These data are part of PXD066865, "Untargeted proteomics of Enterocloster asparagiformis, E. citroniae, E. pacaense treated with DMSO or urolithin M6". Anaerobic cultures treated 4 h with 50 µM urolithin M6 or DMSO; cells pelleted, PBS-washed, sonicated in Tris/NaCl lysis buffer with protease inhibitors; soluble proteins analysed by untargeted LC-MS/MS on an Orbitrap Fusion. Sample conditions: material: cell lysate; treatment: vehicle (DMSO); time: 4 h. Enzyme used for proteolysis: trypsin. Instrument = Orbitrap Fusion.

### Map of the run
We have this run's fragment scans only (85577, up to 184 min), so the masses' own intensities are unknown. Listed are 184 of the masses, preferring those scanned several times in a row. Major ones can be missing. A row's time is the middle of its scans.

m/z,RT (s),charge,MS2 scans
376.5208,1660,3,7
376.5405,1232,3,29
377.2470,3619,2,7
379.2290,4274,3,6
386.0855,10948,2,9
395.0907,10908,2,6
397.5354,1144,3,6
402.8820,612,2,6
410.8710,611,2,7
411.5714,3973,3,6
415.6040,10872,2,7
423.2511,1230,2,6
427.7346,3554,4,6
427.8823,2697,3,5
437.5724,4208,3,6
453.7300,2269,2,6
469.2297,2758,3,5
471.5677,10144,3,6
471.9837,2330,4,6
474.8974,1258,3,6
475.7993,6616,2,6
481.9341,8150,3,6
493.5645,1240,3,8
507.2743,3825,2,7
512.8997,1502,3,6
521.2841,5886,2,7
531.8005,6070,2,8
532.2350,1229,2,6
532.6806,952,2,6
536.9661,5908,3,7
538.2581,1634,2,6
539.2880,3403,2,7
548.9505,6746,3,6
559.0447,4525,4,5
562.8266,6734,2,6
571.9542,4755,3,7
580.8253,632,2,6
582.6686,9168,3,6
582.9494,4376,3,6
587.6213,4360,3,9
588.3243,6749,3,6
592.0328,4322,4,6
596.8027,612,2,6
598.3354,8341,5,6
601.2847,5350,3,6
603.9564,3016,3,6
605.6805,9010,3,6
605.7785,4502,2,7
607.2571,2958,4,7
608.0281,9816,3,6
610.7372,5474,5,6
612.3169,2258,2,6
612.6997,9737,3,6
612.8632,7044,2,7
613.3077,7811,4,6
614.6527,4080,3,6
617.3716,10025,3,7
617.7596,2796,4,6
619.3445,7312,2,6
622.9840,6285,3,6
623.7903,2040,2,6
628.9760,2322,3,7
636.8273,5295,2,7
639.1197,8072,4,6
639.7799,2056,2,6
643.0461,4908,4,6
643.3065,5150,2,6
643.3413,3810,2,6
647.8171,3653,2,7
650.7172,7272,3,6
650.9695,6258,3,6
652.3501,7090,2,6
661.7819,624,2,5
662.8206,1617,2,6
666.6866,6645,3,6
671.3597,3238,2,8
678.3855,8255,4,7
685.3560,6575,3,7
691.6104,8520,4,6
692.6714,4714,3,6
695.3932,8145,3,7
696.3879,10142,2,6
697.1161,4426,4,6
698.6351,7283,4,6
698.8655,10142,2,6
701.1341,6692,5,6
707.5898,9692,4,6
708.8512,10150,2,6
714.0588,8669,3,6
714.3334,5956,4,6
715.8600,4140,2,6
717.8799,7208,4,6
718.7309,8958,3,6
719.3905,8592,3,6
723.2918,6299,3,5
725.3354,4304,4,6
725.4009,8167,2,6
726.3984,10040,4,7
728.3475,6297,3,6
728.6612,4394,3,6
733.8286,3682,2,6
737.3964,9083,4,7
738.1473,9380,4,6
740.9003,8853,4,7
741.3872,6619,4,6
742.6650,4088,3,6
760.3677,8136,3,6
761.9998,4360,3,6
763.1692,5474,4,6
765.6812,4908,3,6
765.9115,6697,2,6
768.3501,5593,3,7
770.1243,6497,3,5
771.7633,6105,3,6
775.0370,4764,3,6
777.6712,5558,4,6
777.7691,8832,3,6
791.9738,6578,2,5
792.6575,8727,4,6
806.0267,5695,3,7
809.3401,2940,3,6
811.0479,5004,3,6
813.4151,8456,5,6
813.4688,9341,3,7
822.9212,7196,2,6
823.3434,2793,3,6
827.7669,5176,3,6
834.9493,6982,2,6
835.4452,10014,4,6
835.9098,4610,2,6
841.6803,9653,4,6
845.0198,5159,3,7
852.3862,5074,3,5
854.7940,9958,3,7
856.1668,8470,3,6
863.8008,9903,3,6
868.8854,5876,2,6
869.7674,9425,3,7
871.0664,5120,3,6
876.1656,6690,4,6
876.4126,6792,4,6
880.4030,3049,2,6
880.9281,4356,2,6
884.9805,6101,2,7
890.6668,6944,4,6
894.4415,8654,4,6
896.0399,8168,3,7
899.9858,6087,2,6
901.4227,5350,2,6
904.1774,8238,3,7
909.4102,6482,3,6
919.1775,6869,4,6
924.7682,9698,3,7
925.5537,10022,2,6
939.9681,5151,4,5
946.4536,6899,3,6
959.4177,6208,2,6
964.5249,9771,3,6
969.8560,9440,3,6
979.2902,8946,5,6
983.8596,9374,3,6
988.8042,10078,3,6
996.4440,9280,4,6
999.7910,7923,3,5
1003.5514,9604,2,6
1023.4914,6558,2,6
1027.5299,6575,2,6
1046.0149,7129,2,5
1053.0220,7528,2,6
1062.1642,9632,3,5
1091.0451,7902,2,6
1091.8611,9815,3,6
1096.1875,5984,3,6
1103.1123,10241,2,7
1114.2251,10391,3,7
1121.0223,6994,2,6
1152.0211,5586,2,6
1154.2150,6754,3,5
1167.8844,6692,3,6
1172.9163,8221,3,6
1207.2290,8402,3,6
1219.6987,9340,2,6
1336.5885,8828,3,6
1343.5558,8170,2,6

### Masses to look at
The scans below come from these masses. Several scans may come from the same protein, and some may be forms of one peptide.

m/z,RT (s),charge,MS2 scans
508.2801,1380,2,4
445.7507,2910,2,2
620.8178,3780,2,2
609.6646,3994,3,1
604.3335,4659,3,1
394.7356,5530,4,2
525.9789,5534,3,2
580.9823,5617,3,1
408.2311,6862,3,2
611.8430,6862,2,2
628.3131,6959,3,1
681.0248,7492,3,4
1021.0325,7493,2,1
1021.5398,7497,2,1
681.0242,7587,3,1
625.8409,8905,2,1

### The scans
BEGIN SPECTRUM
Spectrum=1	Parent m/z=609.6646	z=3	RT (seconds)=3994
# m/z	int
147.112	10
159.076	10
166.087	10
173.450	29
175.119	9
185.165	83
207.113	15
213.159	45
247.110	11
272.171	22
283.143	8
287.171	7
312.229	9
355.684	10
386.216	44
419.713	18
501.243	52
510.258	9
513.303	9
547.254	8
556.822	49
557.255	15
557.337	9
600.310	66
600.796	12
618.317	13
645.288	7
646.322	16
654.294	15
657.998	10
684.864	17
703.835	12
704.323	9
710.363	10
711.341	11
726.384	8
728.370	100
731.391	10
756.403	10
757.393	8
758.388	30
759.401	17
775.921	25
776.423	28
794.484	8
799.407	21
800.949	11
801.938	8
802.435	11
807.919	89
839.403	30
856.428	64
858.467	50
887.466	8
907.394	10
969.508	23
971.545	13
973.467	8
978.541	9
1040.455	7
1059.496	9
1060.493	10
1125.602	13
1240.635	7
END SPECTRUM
Best match: IVVM(ox)KDGVIQQVDNPR (prob. 0.99)
Ions assigned: 175.119 y(1); 272.171 y(2); 386.216 y(3); 501.243 y(4); 600.310 y(5); 728.370 y(6); 856.428 y(7); 969.508 y(8); 1125.602 y(10); 1240.635 y(11); 684.864 y(12) 2+; 758.388 y(13) 2+; 807.919 y(14) 2+; 213.159 b(2); 312.229 b(3); 759.401 b(7); 858.467 b(8); 710.363 y(6)-H2O; 711.341 y(6)-NH3; 355.684 y(6)-H2O 2+; 839.403 y(7)-NH3; 419.713 y(7)-H2O 2+; 726.384 y(13)-CH4SO 2+; 775.921 y(14)-CH4SO 2+; 799.407 y(14)-NH3 2+; 185.165 a(2); 247.110 int. VM(ox); 776.423 y(14)-CH4SO 2+ M+1

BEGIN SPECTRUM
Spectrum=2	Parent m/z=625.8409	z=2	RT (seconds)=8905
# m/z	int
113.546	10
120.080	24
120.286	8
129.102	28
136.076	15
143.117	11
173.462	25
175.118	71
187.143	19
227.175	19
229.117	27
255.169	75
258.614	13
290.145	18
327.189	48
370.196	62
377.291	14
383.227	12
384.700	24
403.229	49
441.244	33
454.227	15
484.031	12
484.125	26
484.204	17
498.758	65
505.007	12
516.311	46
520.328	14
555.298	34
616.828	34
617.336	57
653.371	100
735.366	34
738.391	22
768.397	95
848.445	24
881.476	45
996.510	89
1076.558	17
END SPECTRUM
Best match: (fo)-ILDLDHLLDR (prob. 0.85)
Ions assigned: 175.118 y(1); 290.145 y(2); 403.229 y(3); 516.311 y(4); 653.371 y(5); 327.189 y(5) 2+; 768.397 y(6); 384.700 y(6) 2+; 881.476 y(7); 441.244 y(7) 2+; 996.510 y(8); 498.758 y(8) 2+; 555.298 y(9) 2+; 255.169 b(2); 370.196 b(3); 735.366 b(6); 848.445 b(7); 1076.558 b(9); 227.175 a(2); 616.828 p-H2O 2+; 229.117 int. LD

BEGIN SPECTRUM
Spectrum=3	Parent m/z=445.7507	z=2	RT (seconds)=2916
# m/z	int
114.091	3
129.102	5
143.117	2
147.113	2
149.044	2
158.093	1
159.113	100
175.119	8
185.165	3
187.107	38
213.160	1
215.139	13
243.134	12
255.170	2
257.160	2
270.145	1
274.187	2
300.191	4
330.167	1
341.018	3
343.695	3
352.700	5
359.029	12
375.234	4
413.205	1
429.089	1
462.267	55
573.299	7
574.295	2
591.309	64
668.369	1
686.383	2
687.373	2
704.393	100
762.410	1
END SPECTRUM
Best match: SVIESTVR (prob. 0.99)
Ions assigned: 175.119 y(1); 274.187 y(2); 375.234 y(3); 462.267 y(4); 591.309 y(5); 704.393 y(6); 352.700 y(6) 2+; 187.107 b(2); 300.191 b(3); 158.093 y(1)-NH3; 257.160 y(2)-NH3; 573.299 y(5)-H2O; 686.383 y(6)-H2O; 687.373 y(6)-NH3; 343.695 y(6)-H2O 2+; 159.113 a(2); 185.165 int. VI-CO; 213.160 int. VI; 215.139 int. IE-CO; 243.134 int. IE; 330.167 int. IES

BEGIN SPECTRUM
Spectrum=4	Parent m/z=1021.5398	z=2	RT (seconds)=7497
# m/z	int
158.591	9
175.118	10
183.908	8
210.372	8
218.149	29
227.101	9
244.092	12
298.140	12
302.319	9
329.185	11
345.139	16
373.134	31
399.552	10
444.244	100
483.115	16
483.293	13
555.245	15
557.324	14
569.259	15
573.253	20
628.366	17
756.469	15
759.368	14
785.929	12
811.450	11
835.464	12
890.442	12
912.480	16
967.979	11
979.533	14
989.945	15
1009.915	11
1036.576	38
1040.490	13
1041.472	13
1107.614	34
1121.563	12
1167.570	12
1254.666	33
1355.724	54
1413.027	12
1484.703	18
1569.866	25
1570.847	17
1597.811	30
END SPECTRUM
Best match: DGAEVTLTFAGHTIALPEAK isolated at M+1 (prob. 0.99)
Ions assigned: 218.149 y(2); 444.244 y(4); 557.324 y(5); 628.366 y(6); 1036.576 y(10); 1107.614 y(11); 1254.666 y(12); 1355.724 y(13); 1569.866 y(15); 244.092 b(3); 373.134 b(4); 573.253 b(6); 1597.811 b(16); 329.185 y(3)-H2O; 555.245 b(6)-H2O; 345.139 a(4); 227.101 int. PE; 298.140 int. PEA

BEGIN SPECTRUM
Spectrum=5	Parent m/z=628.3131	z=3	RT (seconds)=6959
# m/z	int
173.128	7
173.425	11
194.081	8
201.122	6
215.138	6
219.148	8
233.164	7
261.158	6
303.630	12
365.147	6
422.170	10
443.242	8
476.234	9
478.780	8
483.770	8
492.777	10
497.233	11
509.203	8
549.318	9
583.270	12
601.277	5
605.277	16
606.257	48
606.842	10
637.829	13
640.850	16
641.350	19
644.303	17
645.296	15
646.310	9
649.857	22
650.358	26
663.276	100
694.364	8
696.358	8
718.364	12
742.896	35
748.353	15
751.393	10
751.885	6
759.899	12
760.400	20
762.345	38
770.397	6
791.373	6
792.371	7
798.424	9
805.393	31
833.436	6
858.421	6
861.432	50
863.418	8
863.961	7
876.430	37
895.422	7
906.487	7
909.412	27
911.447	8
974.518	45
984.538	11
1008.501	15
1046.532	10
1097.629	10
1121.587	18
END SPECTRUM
Best match: IDDKEFIIFVGPSGC[+58.0055]GK (prob. 0.90)
Ions assigned: 365.147 y(3); 422.170 y(4); 509.203 y(5); 606.257 y(6); 303.630 y(6) 2+; 663.276 y(7); 762.345 y(8); 909.412 y(9); 770.397 y(14) 2+; 601.277 b(5); 748.353 b(6); 861.432 b(7); 974.518 b(8); 1121.587 b(9); 759.899 b(14) 2+; 583.270 b(5)-H2O; 201.122 a(2); 833.436 a(7); 233.164 int. FI-CO; 261.158 int. FI; 760.400 b(14) 2+ M+1

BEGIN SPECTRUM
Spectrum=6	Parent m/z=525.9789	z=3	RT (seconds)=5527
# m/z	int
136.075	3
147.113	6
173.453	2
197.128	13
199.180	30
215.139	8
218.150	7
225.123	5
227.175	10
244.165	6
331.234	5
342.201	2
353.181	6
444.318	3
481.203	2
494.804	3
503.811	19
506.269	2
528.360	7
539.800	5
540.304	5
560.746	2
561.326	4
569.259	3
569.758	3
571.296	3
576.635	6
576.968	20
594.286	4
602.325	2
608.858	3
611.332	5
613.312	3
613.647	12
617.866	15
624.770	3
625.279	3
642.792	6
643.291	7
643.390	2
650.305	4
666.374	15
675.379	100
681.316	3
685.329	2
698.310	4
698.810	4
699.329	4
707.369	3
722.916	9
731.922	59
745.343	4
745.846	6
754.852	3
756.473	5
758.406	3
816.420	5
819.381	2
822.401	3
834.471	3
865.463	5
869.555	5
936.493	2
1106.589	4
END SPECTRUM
Best match: ILDLDHLLDRKPK (prob. 0.99)
Ions assigned: 147.113 y(1); 244.165 y(2); 528.360 y(4); 643.390 y(5); 756.473 y(6); 869.555 y(7); 503.811 y(8) 2+; 561.326 y(9) 2+; 617.866 y(10) 2+; 675.379 y(11) 2+; 731.922 y(12) 2+; 227.175 b(2); 342.201 b(3); 707.369 b(6); 494.804 y(8)-H2O 2+; 608.858 y(10)-H2O 2+; 666.374 y(11)-H2O 2+; 722.916 y(12)-H2O 2+; 199.180 a(2); 481.203 int. DLDH

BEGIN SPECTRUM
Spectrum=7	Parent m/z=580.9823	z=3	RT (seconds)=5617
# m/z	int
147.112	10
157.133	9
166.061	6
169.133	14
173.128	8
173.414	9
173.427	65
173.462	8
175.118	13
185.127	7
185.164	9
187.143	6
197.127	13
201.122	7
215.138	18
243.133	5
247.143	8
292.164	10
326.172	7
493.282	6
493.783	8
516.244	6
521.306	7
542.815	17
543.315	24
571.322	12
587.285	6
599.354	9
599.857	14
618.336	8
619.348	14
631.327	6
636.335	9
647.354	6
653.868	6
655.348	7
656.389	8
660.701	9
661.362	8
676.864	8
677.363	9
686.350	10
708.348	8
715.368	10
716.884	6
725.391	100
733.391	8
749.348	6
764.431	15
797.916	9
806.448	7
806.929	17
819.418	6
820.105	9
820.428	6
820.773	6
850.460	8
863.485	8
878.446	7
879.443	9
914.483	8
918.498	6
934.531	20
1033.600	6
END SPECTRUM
Best match: KYPN(deam)GFVAVKDFNLK (prob. 0.98)
Ions assigned: 147.112 y(1); 521.306 y(4); 636.335 y(5); 764.431 y(6); 863.485 y(7); 934.531 y(8); 1033.600 y(9); 619.348 y(11) 2+; 676.864 y(12) 2+; 725.391 y(13) 2+; 806.929 y(14) 2+; 292.164 b(2); 878.446 b(8); 797.916 b(14) 2+; 716.884 y(13)-NH3 2+; 516.244 int. PN(deam)GFV; 587.285 int. PN(deam)GFVA; 677.363 y(12) 2+ M+1

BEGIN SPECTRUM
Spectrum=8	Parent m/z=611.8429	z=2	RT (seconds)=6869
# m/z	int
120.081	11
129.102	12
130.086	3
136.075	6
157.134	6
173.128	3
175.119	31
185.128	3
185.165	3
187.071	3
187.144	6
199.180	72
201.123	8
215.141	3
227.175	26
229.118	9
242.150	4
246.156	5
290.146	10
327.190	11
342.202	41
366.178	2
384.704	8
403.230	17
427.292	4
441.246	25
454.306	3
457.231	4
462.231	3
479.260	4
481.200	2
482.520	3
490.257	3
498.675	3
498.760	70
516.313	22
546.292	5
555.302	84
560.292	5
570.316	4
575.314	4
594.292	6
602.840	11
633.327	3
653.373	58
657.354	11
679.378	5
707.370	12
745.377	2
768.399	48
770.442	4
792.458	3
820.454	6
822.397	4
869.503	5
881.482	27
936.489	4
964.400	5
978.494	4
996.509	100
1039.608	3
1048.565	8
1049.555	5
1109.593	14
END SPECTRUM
Relative to scan 2, the neutral mass is about 28.00 Da lighter. Recurring here: that scan's y(5) 2+, y(6), y(6) 2+, y(7), y(7) 2+, y(8), y(8) 2+ and y(9) 2+. Shifted by that mass: scan 2's b(2) to 227.175, b(3) to 342.202, b(6) to 707.370, b(7) to 820.454, b(9) to 1048.565.
Best match: ILDLDHLLDR (prob. 0.99)
Ions assigned: 175.119 y(1); 290.146 y(2); 403.230 y(3); 516.313 y(4); 653.373 y(5); 327.190 y(5) 2+; 768.399 y(6); 384.704 y(6) 2+; 881.482 y(7); 441.246 y(7) 2+; 996.509 y(8); 498.760 y(8) 2+; 1109.593 y(9); 555.302 y(9) 2+; 227.175 b(2); 342.202 b(3); 570.316 b(5); 707.370 b(6); 820.454 b(7); 1048.565 b(9); 978.494 y(8)-H2O; 546.292 y(9)-H2O 2+; 199.180 a(2); 679.378 a(6); 792.458 a(7); 602.840 p-H2O 2+; 201.123 int. LD-CO; 229.118 int. LD; 366.178 int. LDH; 457.231 int. LDLD; 479.260 int. LDHL; 481.200 int. DLDH

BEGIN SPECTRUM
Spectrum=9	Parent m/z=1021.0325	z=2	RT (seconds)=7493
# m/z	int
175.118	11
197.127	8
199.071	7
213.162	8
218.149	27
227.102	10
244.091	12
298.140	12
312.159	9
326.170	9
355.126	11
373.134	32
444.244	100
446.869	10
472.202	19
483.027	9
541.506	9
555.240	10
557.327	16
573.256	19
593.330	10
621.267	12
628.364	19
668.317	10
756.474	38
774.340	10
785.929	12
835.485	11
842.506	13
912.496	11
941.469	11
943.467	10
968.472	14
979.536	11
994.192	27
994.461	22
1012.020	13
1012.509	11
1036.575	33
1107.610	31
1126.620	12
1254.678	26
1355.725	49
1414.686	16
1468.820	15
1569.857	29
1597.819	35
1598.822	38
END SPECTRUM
Best match: DGAEVTLTFAGHTIALPEAK (prob. 0.99)
Ions assigned: 218.149 y(2); 444.244 y(4); 557.327 y(5); 628.364 y(6); 1036.575 y(10); 1107.610 y(11); 1254.678 y(12); 1355.725 y(13); 1468.820 y(14); 1569.857 y(15); 244.091 b(3); 373.134 b(4); 472.202 b(5); 1597.819 b(16); 355.126 b(4)-H2O; 555.240 b(6)-H2O; 668.317 b(7)-H2O; 1012.020 p-H2O 2+; 1012.509 p-NH3 2+; 227.102 int. PE; 298.140 int. PEA; 1598.822 b(16) M+1

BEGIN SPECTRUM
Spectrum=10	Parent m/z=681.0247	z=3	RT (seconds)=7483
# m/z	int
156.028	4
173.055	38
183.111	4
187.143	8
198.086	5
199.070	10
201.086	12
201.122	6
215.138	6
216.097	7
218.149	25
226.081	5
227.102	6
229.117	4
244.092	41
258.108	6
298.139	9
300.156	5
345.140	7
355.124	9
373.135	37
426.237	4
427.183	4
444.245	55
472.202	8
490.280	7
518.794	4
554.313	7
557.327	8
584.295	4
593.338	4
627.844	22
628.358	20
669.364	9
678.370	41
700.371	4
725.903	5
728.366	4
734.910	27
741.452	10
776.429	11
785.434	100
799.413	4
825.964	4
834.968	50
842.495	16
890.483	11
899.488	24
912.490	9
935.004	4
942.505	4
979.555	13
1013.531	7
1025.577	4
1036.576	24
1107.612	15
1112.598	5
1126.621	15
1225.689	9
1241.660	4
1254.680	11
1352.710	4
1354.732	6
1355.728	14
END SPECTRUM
The same neutral mass as scan 9, at another charge and at about the same time. The peaks in common include scan 9's b(5), y(2), y(4), y(5), y(10), y(11), y(12) and y(13).
Best match: DGAEVTLTFAGHTIALPEAK (prob. 0.99)
Ions assigned: 218.149 y(2); 444.245 y(4); 557.327 y(5); 741.452 y(7); 842.495 y(8); 979.555 y(9); 490.280 y(9) 2+; 1036.576 y(10); 518.794 y(10) 2+; 1107.612 y(11); 554.313 y(11) 2+; 1254.680 y(12); 627.844 y(12) 2+; 1355.728 y(13); 678.370 y(13) 2+; 734.910 y(14) 2+; 785.434 y(15) 2+; 834.968 y(16) 2+; 899.488 y(17) 2+; 935.004 y(18) 2+; 173.055 b(2); 244.092 b(3); 373.135 b(4); 472.202 b(5); 799.413 b(16) 2+; 201.122 y(2)-NH3; 426.237 y(4)-H2O; 669.364 y(13)-H2O 2+; 725.903 y(14)-H2O 2+; 776.429 y(15)-H2O 2+; 825.964 y(16)-H2O 2+; 890.483 y(17)-H2O 2+; 226.081 b(3)-H2O; 355.124 b(4)-H2O; 216.097 a(3); 345.140 a(4); 187.143 int. TL-CO; 201.086 int. AE; 215.138 int. TL; 227.102 int. PE; 229.117 int. EV; 258.108 int. GAE; 298.139 int. PEA; 300.156 int. AEV

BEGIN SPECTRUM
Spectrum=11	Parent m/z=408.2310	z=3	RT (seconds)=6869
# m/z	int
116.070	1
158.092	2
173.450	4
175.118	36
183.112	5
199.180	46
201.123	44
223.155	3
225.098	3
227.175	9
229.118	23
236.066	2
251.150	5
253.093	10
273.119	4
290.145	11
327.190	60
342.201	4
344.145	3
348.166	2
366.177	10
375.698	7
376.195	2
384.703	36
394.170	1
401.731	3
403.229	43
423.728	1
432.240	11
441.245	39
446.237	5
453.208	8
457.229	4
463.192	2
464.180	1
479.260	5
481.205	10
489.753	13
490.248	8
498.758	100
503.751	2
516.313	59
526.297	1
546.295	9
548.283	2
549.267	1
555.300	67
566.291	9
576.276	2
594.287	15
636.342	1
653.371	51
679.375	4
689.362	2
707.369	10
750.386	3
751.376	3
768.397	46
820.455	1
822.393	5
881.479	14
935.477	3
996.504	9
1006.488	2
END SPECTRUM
The same neutral mass as scan 8, in a different charge state and at about the same time. Recurring here: scan 8's y(5) 2+, y(6), y(6) 2+, y(7), y(7) 2+, y(8), y(8) 2+ and y(9) 2+.
Best match: ILDLDHLLDR (prob. 0.99)
Ions assigned: 175.118 y(1); 290.145 y(2); 403.229 y(3); 516.313 y(4); 653.371 y(5); 327.190 y(5) 2+; 768.397 y(6); 384.703 y(6) 2+; 881.479 y(7); 441.245 y(7) 2+; 996.504 y(8); 498.758 y(8) 2+; 555.300 y(9) 2+; 227.175 b(2); 342.201 b(3); 707.369 b(6); 820.455 b(7); 158.092 y(1)-NH3; 273.119 y(2)-NH3; 636.342 y(5)-NH3; 750.386 y(6)-H2O; 751.376 y(6)-NH3; 375.698 y(6)-H2O 2+; 432.240 y(7)-H2O 2+; 489.753 y(8)-H2O 2+; 490.248 y(8)-NH3 2+; 546.295 y(9)-H2O 2+; 689.362 b(6)-H2O; 199.180 a(2); 679.375 a(6); 201.123 int. LD-CO; 223.155 int. HL-CO; 225.098 int. DH-CO; 229.118 int. LD; 251.150 int. HL; 253.093 int. DH; 344.145 int. DLD; 366.177 int. LDH; 457.229 int. LDLD; 479.260 int. LDHL; 481.205 int. DLDH

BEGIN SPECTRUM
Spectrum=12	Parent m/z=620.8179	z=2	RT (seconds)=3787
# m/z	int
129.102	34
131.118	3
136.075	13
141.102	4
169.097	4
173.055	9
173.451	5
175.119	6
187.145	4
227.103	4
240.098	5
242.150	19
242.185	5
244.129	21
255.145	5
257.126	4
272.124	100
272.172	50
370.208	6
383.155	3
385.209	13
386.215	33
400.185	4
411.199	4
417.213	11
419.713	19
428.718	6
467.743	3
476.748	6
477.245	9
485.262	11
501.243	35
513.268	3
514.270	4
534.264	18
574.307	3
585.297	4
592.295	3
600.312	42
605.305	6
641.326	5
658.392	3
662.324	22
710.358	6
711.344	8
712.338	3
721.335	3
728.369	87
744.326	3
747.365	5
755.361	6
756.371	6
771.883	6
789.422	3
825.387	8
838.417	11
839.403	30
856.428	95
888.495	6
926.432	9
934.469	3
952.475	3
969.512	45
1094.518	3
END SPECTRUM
Relative to scan 1, this peptide measures about 586.35 Da lighter. Recurring here: that scan's y(1), y(2), y(3), y(4), y(5), y(6), y(7) and y(8). Shifted by that mass: scan 1's b(7) to 173.055 (b(2) here), b(8) to 272.124 (b(3) here).
Best match: DGVIQQVDNPR (prob. 0.99)
Ions assigned: 175.119 y(1); 272.172 y(2); 386.215 y(3); 501.243 y(4); 600.312 y(5); 728.369 y(6); 856.428 y(7); 428.718 y(7) 2+; 969.512 y(8); 485.262 y(8) 2+; 173.055 b(2); 272.124 b(3); 385.209 b(4); 513.268 b(5); 641.326 b(6); 255.145 y(2)-NH3; 710.358 y(6)-H2O; 711.344 y(6)-NH3; 838.417 y(7)-H2O; 839.403 y(7)-NH3; 419.713 y(7)-H2O 2+; 476.748 y(8)-NH3 2+; 244.129 a(3); 242.150 int. IQ; 257.126 int. QQ; 370.208 int. IQQ

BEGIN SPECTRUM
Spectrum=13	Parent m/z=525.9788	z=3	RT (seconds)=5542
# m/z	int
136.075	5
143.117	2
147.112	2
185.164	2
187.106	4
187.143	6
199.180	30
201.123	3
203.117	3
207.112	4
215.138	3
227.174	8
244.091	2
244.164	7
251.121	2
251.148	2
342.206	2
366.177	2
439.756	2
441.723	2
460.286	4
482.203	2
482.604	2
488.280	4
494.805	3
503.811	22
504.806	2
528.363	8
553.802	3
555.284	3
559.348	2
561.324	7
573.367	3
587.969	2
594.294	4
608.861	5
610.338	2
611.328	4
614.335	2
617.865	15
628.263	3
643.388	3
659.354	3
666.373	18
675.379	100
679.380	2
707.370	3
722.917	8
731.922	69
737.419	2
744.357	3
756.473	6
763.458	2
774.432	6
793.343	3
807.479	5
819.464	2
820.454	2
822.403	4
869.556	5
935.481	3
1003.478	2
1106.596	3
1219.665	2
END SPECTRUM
Same precursor as scan 6 and at about the same time. Recurring here: scan 6's y(5), y(6), y(7), y(8) 2+, y(9) 2+, y(10) 2+, y(11) 2+ and y(12) 2+.
Best match: ILDLDHLLDRKPK (prob. 0.99)
Ions assigned: 147.112 y(1); 244.164 y(2); 528.363 y(4); 643.388 y(5); 756.473 y(6); 869.556 y(7); 503.811 y(8) 2+; 561.324 y(9) 2+; 617.865 y(10) 2+; 675.379 y(11) 2+; 731.922 y(12) 2+; 488.280 y(12) 3+; 227.174 b(2); 342.206 b(3); 707.370 b(6); 820.454 b(7); 494.805 y(8)-H2O 2+; 608.861 y(10)-H2O 2+; 666.373 y(11)-H2O 2+; 722.917 y(12)-H2O 2+; 199.180 a(2); 679.380 a(6); 251.148 int. HL; 366.177 int. LDH

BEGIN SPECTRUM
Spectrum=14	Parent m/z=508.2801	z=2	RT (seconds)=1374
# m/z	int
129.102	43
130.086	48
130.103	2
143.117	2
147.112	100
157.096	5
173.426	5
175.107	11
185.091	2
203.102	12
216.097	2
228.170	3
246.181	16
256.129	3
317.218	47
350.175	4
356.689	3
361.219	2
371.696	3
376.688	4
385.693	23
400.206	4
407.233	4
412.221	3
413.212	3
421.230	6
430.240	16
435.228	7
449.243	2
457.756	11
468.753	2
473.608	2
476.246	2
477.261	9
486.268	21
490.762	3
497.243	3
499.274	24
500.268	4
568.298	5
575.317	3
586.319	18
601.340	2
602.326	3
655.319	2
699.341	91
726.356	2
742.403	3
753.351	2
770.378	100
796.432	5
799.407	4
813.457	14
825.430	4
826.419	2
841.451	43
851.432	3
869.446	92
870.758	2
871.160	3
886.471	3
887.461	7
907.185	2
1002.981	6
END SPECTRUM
Best match: TTARPGDAVK (prob. 0.99)
Ions assigned: 147.112 y(1); 246.181 y(2); 317.218 y(3); 586.319 y(6); 813.457 y(8); 407.233 y(8) 2+; 457.756 y(9) 2+; 203.102 b(2); 430.240 b(4); 699.341 b(7); 350.175 b(7) 2+; 770.378 b(8); 385.693 b(8) 2+; 869.446 b(9); 435.228 b(9) 2+; 129.102 y(1)-H2O; 130.086 y(1)-NH3; 228.170 y(2)-H2O; 796.432 y(8)-NH3; 449.243 y(9)-NH3 2+; 185.091 b(2)-H2O; 256.129 b(3)-H2O; 413.212 b(4)-NH3; 753.351 b(8)-NH3; 376.688 b(8)-H2O 2+; 851.432 b(9)-H2O; 175.107 a(2); 841.451 a(9); 499.274 p-H2O 2+

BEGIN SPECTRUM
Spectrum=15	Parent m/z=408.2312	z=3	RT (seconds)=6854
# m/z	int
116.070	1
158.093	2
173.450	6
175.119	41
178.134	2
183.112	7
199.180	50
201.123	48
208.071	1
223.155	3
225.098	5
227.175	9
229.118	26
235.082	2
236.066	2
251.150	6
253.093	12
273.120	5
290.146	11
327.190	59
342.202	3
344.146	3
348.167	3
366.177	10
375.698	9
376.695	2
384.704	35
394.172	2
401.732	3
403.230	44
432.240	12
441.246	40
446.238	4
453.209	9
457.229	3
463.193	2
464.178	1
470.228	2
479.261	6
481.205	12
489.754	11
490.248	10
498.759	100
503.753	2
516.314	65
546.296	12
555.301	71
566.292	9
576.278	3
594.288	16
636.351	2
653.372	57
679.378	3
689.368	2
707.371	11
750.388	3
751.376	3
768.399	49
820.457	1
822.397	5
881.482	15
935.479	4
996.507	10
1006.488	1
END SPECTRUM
Same neutral mass as scan 8, in a different charge state and at about the same time. Shared peaks include that scan's y(5) 2+, y(6), y(6) 2+, y(7), y(7) 2+, y(8), y(8) 2+ and y(9) 2+.
Best match: ILDLDHLLDR (prob. 0.99)
Ions assigned: 175.119 y(1); 290.146 y(2); 403.230 y(3); 516.314 y(4); 653.372 y(5); 327.190 y(5) 2+; 768.399 y(6); 384.704 y(6) 2+; 881.482 y(7); 441.246 y(7) 2+; 996.507 y(8); 498.759 y(8) 2+; 555.301 y(9) 2+; 227.175 b(2); 342.202 b(3); 707.371 b(6); 820.457 b(7); 158.093 y(1)-NH3; 273.120 y(2)-NH3; 636.351 y(5)-NH3; 750.388 y(6)-H2O; 751.376 y(6)-NH3; 375.698 y(6)-H2O 2+; 432.240 y(7)-H2O 2+; 489.754 y(8)-H2O 2+; 490.248 y(8)-NH3 2+; 546.296 y(9)-H2O 2+; 689.368 b(6)-H2O; 199.180 a(2); 679.378 a(6); 201.123 int. LD-CO; 223.155 int. HL-CO; 225.098 int. DH-CO; 229.118 int. LD; 251.150 int. HL; 253.093 int. DH; 344.146 int. DLD; 366.177 int. LDH; 457.229 int. LDLD; 479.261 int. LDHL; 481.205 int. DLDH

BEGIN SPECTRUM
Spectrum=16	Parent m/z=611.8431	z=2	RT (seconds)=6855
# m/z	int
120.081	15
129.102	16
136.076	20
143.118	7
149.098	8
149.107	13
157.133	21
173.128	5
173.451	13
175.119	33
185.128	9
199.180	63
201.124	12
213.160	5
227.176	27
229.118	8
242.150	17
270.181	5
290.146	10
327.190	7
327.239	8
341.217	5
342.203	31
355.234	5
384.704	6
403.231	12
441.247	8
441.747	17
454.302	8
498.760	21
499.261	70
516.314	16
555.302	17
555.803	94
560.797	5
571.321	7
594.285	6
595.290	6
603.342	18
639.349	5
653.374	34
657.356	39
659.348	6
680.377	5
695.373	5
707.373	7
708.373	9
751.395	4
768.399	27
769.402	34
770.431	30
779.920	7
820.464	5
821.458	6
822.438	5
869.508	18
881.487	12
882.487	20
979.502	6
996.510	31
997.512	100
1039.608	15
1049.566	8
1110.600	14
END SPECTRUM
The same neutral mass as scan 15, at another charge and at about the same time. Shared peaks include scan 15's y(5) 2+, y(6), y(6) 2+, y(7), y(7) 2+, y(8), y(8) 2+ and y(9) 2+.
Best match: ILDLDHLLDR (prob. 0.99)
Ions assigned: 175.119 y(1); 290.146 y(2); 403.231 y(3); 516.314 y(4); 653.374 y(5); 327.190 y(5) 2+; 768.399 y(6); 384.704 y(6) 2+; 881.487 y(7); 441.247 y(7) 2+; 996.510 y(8); 498.760 y(8) 2+; 555.302 y(9) 2+; 227.176 b(2); 342.203 b(3); 707.373 b(6); 820.464 b(7); 199.180 a(2)

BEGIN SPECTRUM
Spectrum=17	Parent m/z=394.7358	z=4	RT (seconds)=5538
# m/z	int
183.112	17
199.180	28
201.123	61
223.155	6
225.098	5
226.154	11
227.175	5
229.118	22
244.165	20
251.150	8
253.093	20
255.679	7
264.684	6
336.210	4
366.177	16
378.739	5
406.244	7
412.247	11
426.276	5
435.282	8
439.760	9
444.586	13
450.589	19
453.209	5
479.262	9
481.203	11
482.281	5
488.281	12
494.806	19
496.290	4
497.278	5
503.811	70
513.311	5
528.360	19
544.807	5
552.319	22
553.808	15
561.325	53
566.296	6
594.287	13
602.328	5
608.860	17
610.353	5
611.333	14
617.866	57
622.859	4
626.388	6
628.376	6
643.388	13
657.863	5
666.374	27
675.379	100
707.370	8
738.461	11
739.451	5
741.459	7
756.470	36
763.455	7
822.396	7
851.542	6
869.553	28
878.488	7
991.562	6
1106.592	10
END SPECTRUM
Same neutral mass as scan 13, in a different charge state and at about the same time. The peaks in common include that scan's y(5), y(6), y(7), y(8) 2+, y(9) 2+, y(10) 2+, y(11) 2+ and y(12) 3+.
Best match: ILDLDHLLDRKPK (prob. 0.99)
Ions assigned: 244.165 y(2); 528.360 y(4); 264.684 y(4) 2+; 643.388 y(5); 756.470 y(6); 378.739 y(6) 2+; 869.553 y(7); 435.282 y(7) 2+; 503.811 y(8) 2+; 336.210 y(8) 3+; 561.325 y(9) 2+; 617.866 y(10) 2+; 412.247 y(10) 3+; 675.379 y(11) 2+; 450.589 y(11) 3+; 488.281 y(12) 3+; 227.175 b(2); 707.370 b(6); 226.154 y(2)-H2O; 738.461 y(6)-H2O; 739.451 y(6)-NH3; 851.542 y(7)-H2O; 426.276 y(7)-H2O 2+; 494.806 y(8)-H2O 2+; 552.319 y(9)-H2O 2+; 608.860 y(10)-H2O 2+; 666.374 y(11)-H2O 2+; 199.180 a(2); 201.123 int. LD-CO; 223.155 int. HL-CO; 225.098 int. DH-CO; 229.118 int. LD; 251.150 int. HL; 253.093 int. DH; 366.177 int. LDH; 479.262 int. LDHL; 481.203 int. DLDH; 513.311 int. LDRK

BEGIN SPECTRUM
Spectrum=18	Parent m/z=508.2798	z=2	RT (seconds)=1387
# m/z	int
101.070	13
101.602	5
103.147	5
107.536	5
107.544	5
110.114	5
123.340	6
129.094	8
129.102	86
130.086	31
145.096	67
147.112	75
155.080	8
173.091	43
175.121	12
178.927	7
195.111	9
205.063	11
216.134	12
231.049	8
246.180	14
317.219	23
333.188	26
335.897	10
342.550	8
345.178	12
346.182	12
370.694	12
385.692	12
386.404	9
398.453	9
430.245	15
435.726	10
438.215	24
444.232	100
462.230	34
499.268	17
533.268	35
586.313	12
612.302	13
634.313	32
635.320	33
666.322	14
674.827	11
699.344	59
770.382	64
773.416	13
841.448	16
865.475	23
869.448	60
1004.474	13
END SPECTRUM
The same precursor as scan 14 and at about the same time. Recurring here: that scan's b(7), b(8), b(8) 2+, b(9), y(1), y(2), y(3) and y(6).
Best match: TTARPGDAVK (prob. 0.90)
Ions assigned: 147.112 y(1); 246.180 y(2); 317.219 y(3); 586.313 y(6); 430.245 b(4); 699.344 b(7); 770.382 b(8); 385.692 b(8) 2+; 869.448 b(9); 129.102 y(1)-H2O; 130.086 y(1)-NH3; 841.448 a(9); 499.268 p-H2O 2+
Looks chimeric with: TASKEPGSQTAEASR/3 at m/z 507.25, with 173.091 b(2); 175.121 y(1); 333.188 y(3); 462.230 y(4); 533.268 y(5); 634.313 y(6)

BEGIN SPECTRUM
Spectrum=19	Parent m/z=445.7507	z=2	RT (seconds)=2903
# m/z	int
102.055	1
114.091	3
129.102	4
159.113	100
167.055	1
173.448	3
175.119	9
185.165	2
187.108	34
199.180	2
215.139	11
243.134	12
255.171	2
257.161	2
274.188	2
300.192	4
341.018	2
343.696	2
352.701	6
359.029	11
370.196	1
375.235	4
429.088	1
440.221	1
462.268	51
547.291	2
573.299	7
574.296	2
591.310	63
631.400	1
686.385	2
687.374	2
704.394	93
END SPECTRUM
Same precursor as scan 3 and at about the same time. The peaks in common include that scan's b(3), y(1), y(2), y(3), y(4), y(5), y(6) and y(6) 2+.
Best match: SVIESTVR (prob. 0.99)
Ions assigned: 175.119 y(1); 274.188 y(2); 375.235 y(3); 462.268 y(4); 591.310 y(5); 704.394 y(6); 352.701 y(6) 2+; 187.108 b(2); 300.192 b(3); 257.161 y(2)-NH3; 573.299 y(5)-H2O; 686.385 y(6)-H2O; 687.374 y(6)-NH3; 343.696 y(6)-H2O 2+; 159.113 a(2); 215.139 int. IE-CO; 243.134 int. IE; 102.055 imm(E)

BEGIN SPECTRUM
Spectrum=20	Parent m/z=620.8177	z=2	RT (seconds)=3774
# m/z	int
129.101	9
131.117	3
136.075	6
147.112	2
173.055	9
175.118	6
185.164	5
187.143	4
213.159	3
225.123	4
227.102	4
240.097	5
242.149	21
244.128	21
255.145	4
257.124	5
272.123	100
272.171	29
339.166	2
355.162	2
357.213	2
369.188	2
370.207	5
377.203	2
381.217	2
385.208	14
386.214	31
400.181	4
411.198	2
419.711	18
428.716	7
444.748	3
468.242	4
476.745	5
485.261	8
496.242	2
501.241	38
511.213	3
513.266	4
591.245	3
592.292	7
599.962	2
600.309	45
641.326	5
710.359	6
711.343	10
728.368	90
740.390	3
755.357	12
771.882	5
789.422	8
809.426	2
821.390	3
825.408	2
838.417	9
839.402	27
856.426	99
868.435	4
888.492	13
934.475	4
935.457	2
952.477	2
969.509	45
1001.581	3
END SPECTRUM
Same precursor as scan 12 and at about the same time. The peaks in common include that scan's y(3), y(4), y(5), y(6), y(7), y(7) 2+, y(8) and y(8) 2+.
Best match: DGVIQQVDNPR (prob. 0.99)
Ions assigned: 175.118 y(1); 272.171 y(2); 386.214 y(3); 501.241 y(4); 600.309 y(5); 728.368 y(6); 856.426 y(7); 428.716 y(7) 2+; 969.509 y(8); 485.261 y(8) 2+; 173.055 b(2); 272.123 b(3); 385.208 b(4); 513.266 b(5); 641.326 b(6); 740.390 b(7); 255.145 y(2)-NH3; 369.188 y(3)-NH3; 710.359 y(6)-H2O; 711.343 y(6)-NH3; 838.417 y(7)-H2O; 839.402 y(7)-NH3; 419.711 y(7)-H2O 2+; 952.477 y(8)-NH3; 476.745 y(8)-NH3 2+; 496.242 b(5)-NH3; 244.128 a(3); 357.213 a(4); 185.164 int. VI-CO; 213.159 int. VI; 242.149 int. IQ; 257.124 int. QQ; 370.207 int. IQQ

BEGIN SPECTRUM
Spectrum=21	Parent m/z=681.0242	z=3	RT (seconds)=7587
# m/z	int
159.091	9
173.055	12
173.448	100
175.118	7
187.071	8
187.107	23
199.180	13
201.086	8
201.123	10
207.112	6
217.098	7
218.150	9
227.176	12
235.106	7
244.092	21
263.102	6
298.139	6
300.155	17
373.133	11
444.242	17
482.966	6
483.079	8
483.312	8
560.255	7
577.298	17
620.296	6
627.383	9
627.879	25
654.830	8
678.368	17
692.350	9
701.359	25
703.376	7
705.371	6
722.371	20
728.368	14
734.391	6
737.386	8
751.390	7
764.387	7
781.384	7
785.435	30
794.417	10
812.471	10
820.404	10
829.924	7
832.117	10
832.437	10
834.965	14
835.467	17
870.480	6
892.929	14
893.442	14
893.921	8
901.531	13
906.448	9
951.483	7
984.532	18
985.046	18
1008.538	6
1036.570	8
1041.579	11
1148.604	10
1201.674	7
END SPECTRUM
Same neutral mass as scan 9, in a different charge state, but 2 min later. The peaks in common include that scan's b(3), b(4), y(2), y(4) and y(10).
Best match: DGAEVTLTFAGHTIALPEAK (prob. 0.90)
Ions assigned: 218.150 y(2); 444.242 y(4); 1036.570 y(10); 678.368 y(13) 2+; 785.435 y(15) 2+; 834.965 y(16) 2+; 173.055 b(2); 244.092 b(3); 373.133 b(4); 201.123 y(2)-NH3; 835.467 y(16) 2+ M+1

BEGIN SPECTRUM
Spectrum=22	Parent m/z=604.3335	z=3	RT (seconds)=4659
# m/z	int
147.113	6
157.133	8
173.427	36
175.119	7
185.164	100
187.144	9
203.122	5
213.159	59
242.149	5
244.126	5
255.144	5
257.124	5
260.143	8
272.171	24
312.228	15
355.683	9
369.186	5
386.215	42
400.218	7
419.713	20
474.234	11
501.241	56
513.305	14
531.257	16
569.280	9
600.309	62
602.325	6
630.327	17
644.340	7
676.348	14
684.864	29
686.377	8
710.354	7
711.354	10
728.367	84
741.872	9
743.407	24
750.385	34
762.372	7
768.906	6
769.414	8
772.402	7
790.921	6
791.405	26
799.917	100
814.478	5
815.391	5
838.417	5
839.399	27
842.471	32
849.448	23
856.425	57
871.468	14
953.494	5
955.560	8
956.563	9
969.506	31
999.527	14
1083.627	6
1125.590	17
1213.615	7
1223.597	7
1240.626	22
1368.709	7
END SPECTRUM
Against scan 1, the neutral mass is about 15.99 Da lighter. Recurring here: scan 1's y(4), y(5), y(6), y(7), y(8), y(10), y(11) and y(12) 2+. Shifted by that mass, divided by the ion's charge: scan 1's b(7) to 743.407, b(8) to 842.471, y(13) 2+ to 750.385, y(14) 2+ to 799.917.
Best match: IVVMKDGVIQQVDNPR (prob. 0.99)
Ions assigned: 175.119 y(1); 272.171 y(2); 386.215 y(3); 501.241 y(4); 600.309 y(5); 728.367 y(6); 856.425 y(7); 969.506 y(8); 1125.590 y(10); 1240.626 y(11); 1368.709 y(12); 684.864 y(12) 2+; 750.385 y(13) 2+; 799.917 y(14) 2+; 849.448 y(15) 2+; 213.159 b(2); 312.228 b(3); 743.407 b(7); 842.471 b(8); 955.560 b(9); 1083.627 b(10); 255.144 y(2)-NH3; 369.186 y(3)-NH3; 710.354 y(6)-H2O; 355.683 y(6)-H2O 2+; 838.417 y(7)-H2O; 839.399 y(7)-NH3; 419.713 y(7)-H2O 2+; 1223.597 y(11)-NH3; 676.348 y(12)-NH3 2+; 741.872 y(13)-NH3 2+; 791.405 y(14)-NH3 2+; 185.164 a(2); 814.478 a(8); 242.149 int. IQ; 244.126 int. KD; 257.124 int. QQ; 260.143 int. MK; 400.218 int. KDGV; 474.234 int. VMKD; 956.563 b(9) M+1

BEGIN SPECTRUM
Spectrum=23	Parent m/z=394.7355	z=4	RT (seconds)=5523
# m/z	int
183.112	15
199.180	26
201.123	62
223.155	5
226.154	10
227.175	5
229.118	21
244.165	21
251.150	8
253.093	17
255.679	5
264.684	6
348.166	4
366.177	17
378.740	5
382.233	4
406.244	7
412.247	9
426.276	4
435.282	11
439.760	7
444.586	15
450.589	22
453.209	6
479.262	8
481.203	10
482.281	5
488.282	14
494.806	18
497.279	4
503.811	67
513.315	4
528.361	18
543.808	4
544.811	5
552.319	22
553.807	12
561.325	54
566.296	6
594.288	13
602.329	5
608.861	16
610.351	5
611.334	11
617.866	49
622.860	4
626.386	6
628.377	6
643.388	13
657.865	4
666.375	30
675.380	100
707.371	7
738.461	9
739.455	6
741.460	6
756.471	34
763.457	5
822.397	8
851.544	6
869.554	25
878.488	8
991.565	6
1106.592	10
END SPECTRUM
Same precursor as scan 17 and at about the same time. The peaks in common include that scan's y(7) 2+, y(8) 2+, y(9) 2+, y(10) 2+, y(10) 3+, y(11) 2+, y(11) 3+ and y(12) 3+.
Best match: ILDLDHLLDRKPK (prob. 0.99)
Ions assigned: 244.165 y(2); 528.361 y(4); 264.684 y(4) 2+; 643.388 y(5); 756.471 y(6); 378.740 y(6) 2+; 869.554 y(7); 435.282 y(7) 2+; 503.811 y(8) 2+; 561.325 y(9) 2+; 617.866 y(10) 2+; 412.247 y(10) 3+; 675.380 y(11) 2+; 450.589 y(11) 3+; 488.282 y(12) 3+; 227.175 b(2); 707.371 b(6); 226.154 y(2)-H2O; 738.461 y(6)-H2O; 851.544 y(7)-H2O; 426.276 y(7)-H2O 2+; 494.806 y(8)-H2O 2+; 552.319 y(9)-H2O 2+; 608.861 y(10)-H2O 2+; 666.375 y(11)-H2O 2+; 199.180 a(2); 201.123 int. LD-CO; 223.155 int. HL-CO; 229.118 int. LD; 251.150 int. HL; 253.093 int. DH; 366.177 int. LDH; 479.262 int. LDHL; 481.203 int. DLDH; 497.279 int. DRKP; 513.315 int. LDRK

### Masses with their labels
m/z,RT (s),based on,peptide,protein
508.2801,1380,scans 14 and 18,TTARPGDAVK,"ABC transporter, ATP-binding protein (C0D028)"
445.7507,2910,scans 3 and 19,SVIESTVR,"ABC transporter, ATP-binding protein (C0D028)"
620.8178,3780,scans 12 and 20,DGVIQQVDNPR,"ABC transporter, ATP-binding protein (C0D028)"
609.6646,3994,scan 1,IVVM(ox)KDGVIQQVDNPR,"ABC transporter, ATP-binding protein (C0D028)"
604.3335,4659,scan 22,IVVMKDGVIQQVDNPR,"ABC transporter, ATP-binding protein (C0D028)"
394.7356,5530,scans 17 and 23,ILDLDHLLDRKPK,"ABC transporter, ATP-binding protein (C0D028)"
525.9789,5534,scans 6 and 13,ILDLDHLLDRKPK,"ABC transporter, ATP-binding protein (C0D028)"
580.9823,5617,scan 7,KYPN(deam)GFVAVKDFNLK,"ABC transporter, ATP-binding protein (C0D028)"
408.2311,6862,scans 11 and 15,ILDLDHLLDR,"ABC transporter, ATP-binding protein (C0D028)"
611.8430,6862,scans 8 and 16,ILDLDHLLDR,"ABC transporter, ATP-binding protein (C0D028)"
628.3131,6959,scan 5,IDDKEFIIFVGPSGC[+58.0055]GK,"ABC transporter, ATP-binding protein (C0D028)"
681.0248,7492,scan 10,DGAEVTLTFAGHTIALPEAK,"ABC transporter, ATP-binding protein (C0D028)"
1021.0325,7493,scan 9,DGAEVTLTFAGHTIALPEAK,"ABC transporter, ATP-binding protein (C0D028)"
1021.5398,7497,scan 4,DGAEVTLTFAGHTIALPEAK isolated at M+1,"ABC transporter, ATP-binding protein (C0D028)"
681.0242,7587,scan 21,DGAEVTLTFAGHTIALPEAK,"ABC transporter, ATP-binding protein (C0D028)"
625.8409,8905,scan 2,(fo)-ILDLDHLLDR,"ABC transporter, ATP-binding protein (C0D028)"

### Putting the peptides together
- Scans 1, 2, 3, 4, 5, 6, 7, 8, 9, 10, 11, 12, 13, 14, 15, 16, 17, 18, 19, 20, 21, 22 and 23: 9 peptides of ABC transporter, ATP-binding protein (CLOSTASPAR_02609, C0D028, [Clostridium] asparagiforme). These scans cover residues 12-43, 121-133, 205-220, 250-269, 305-312 and 340-349 of its 370 residues.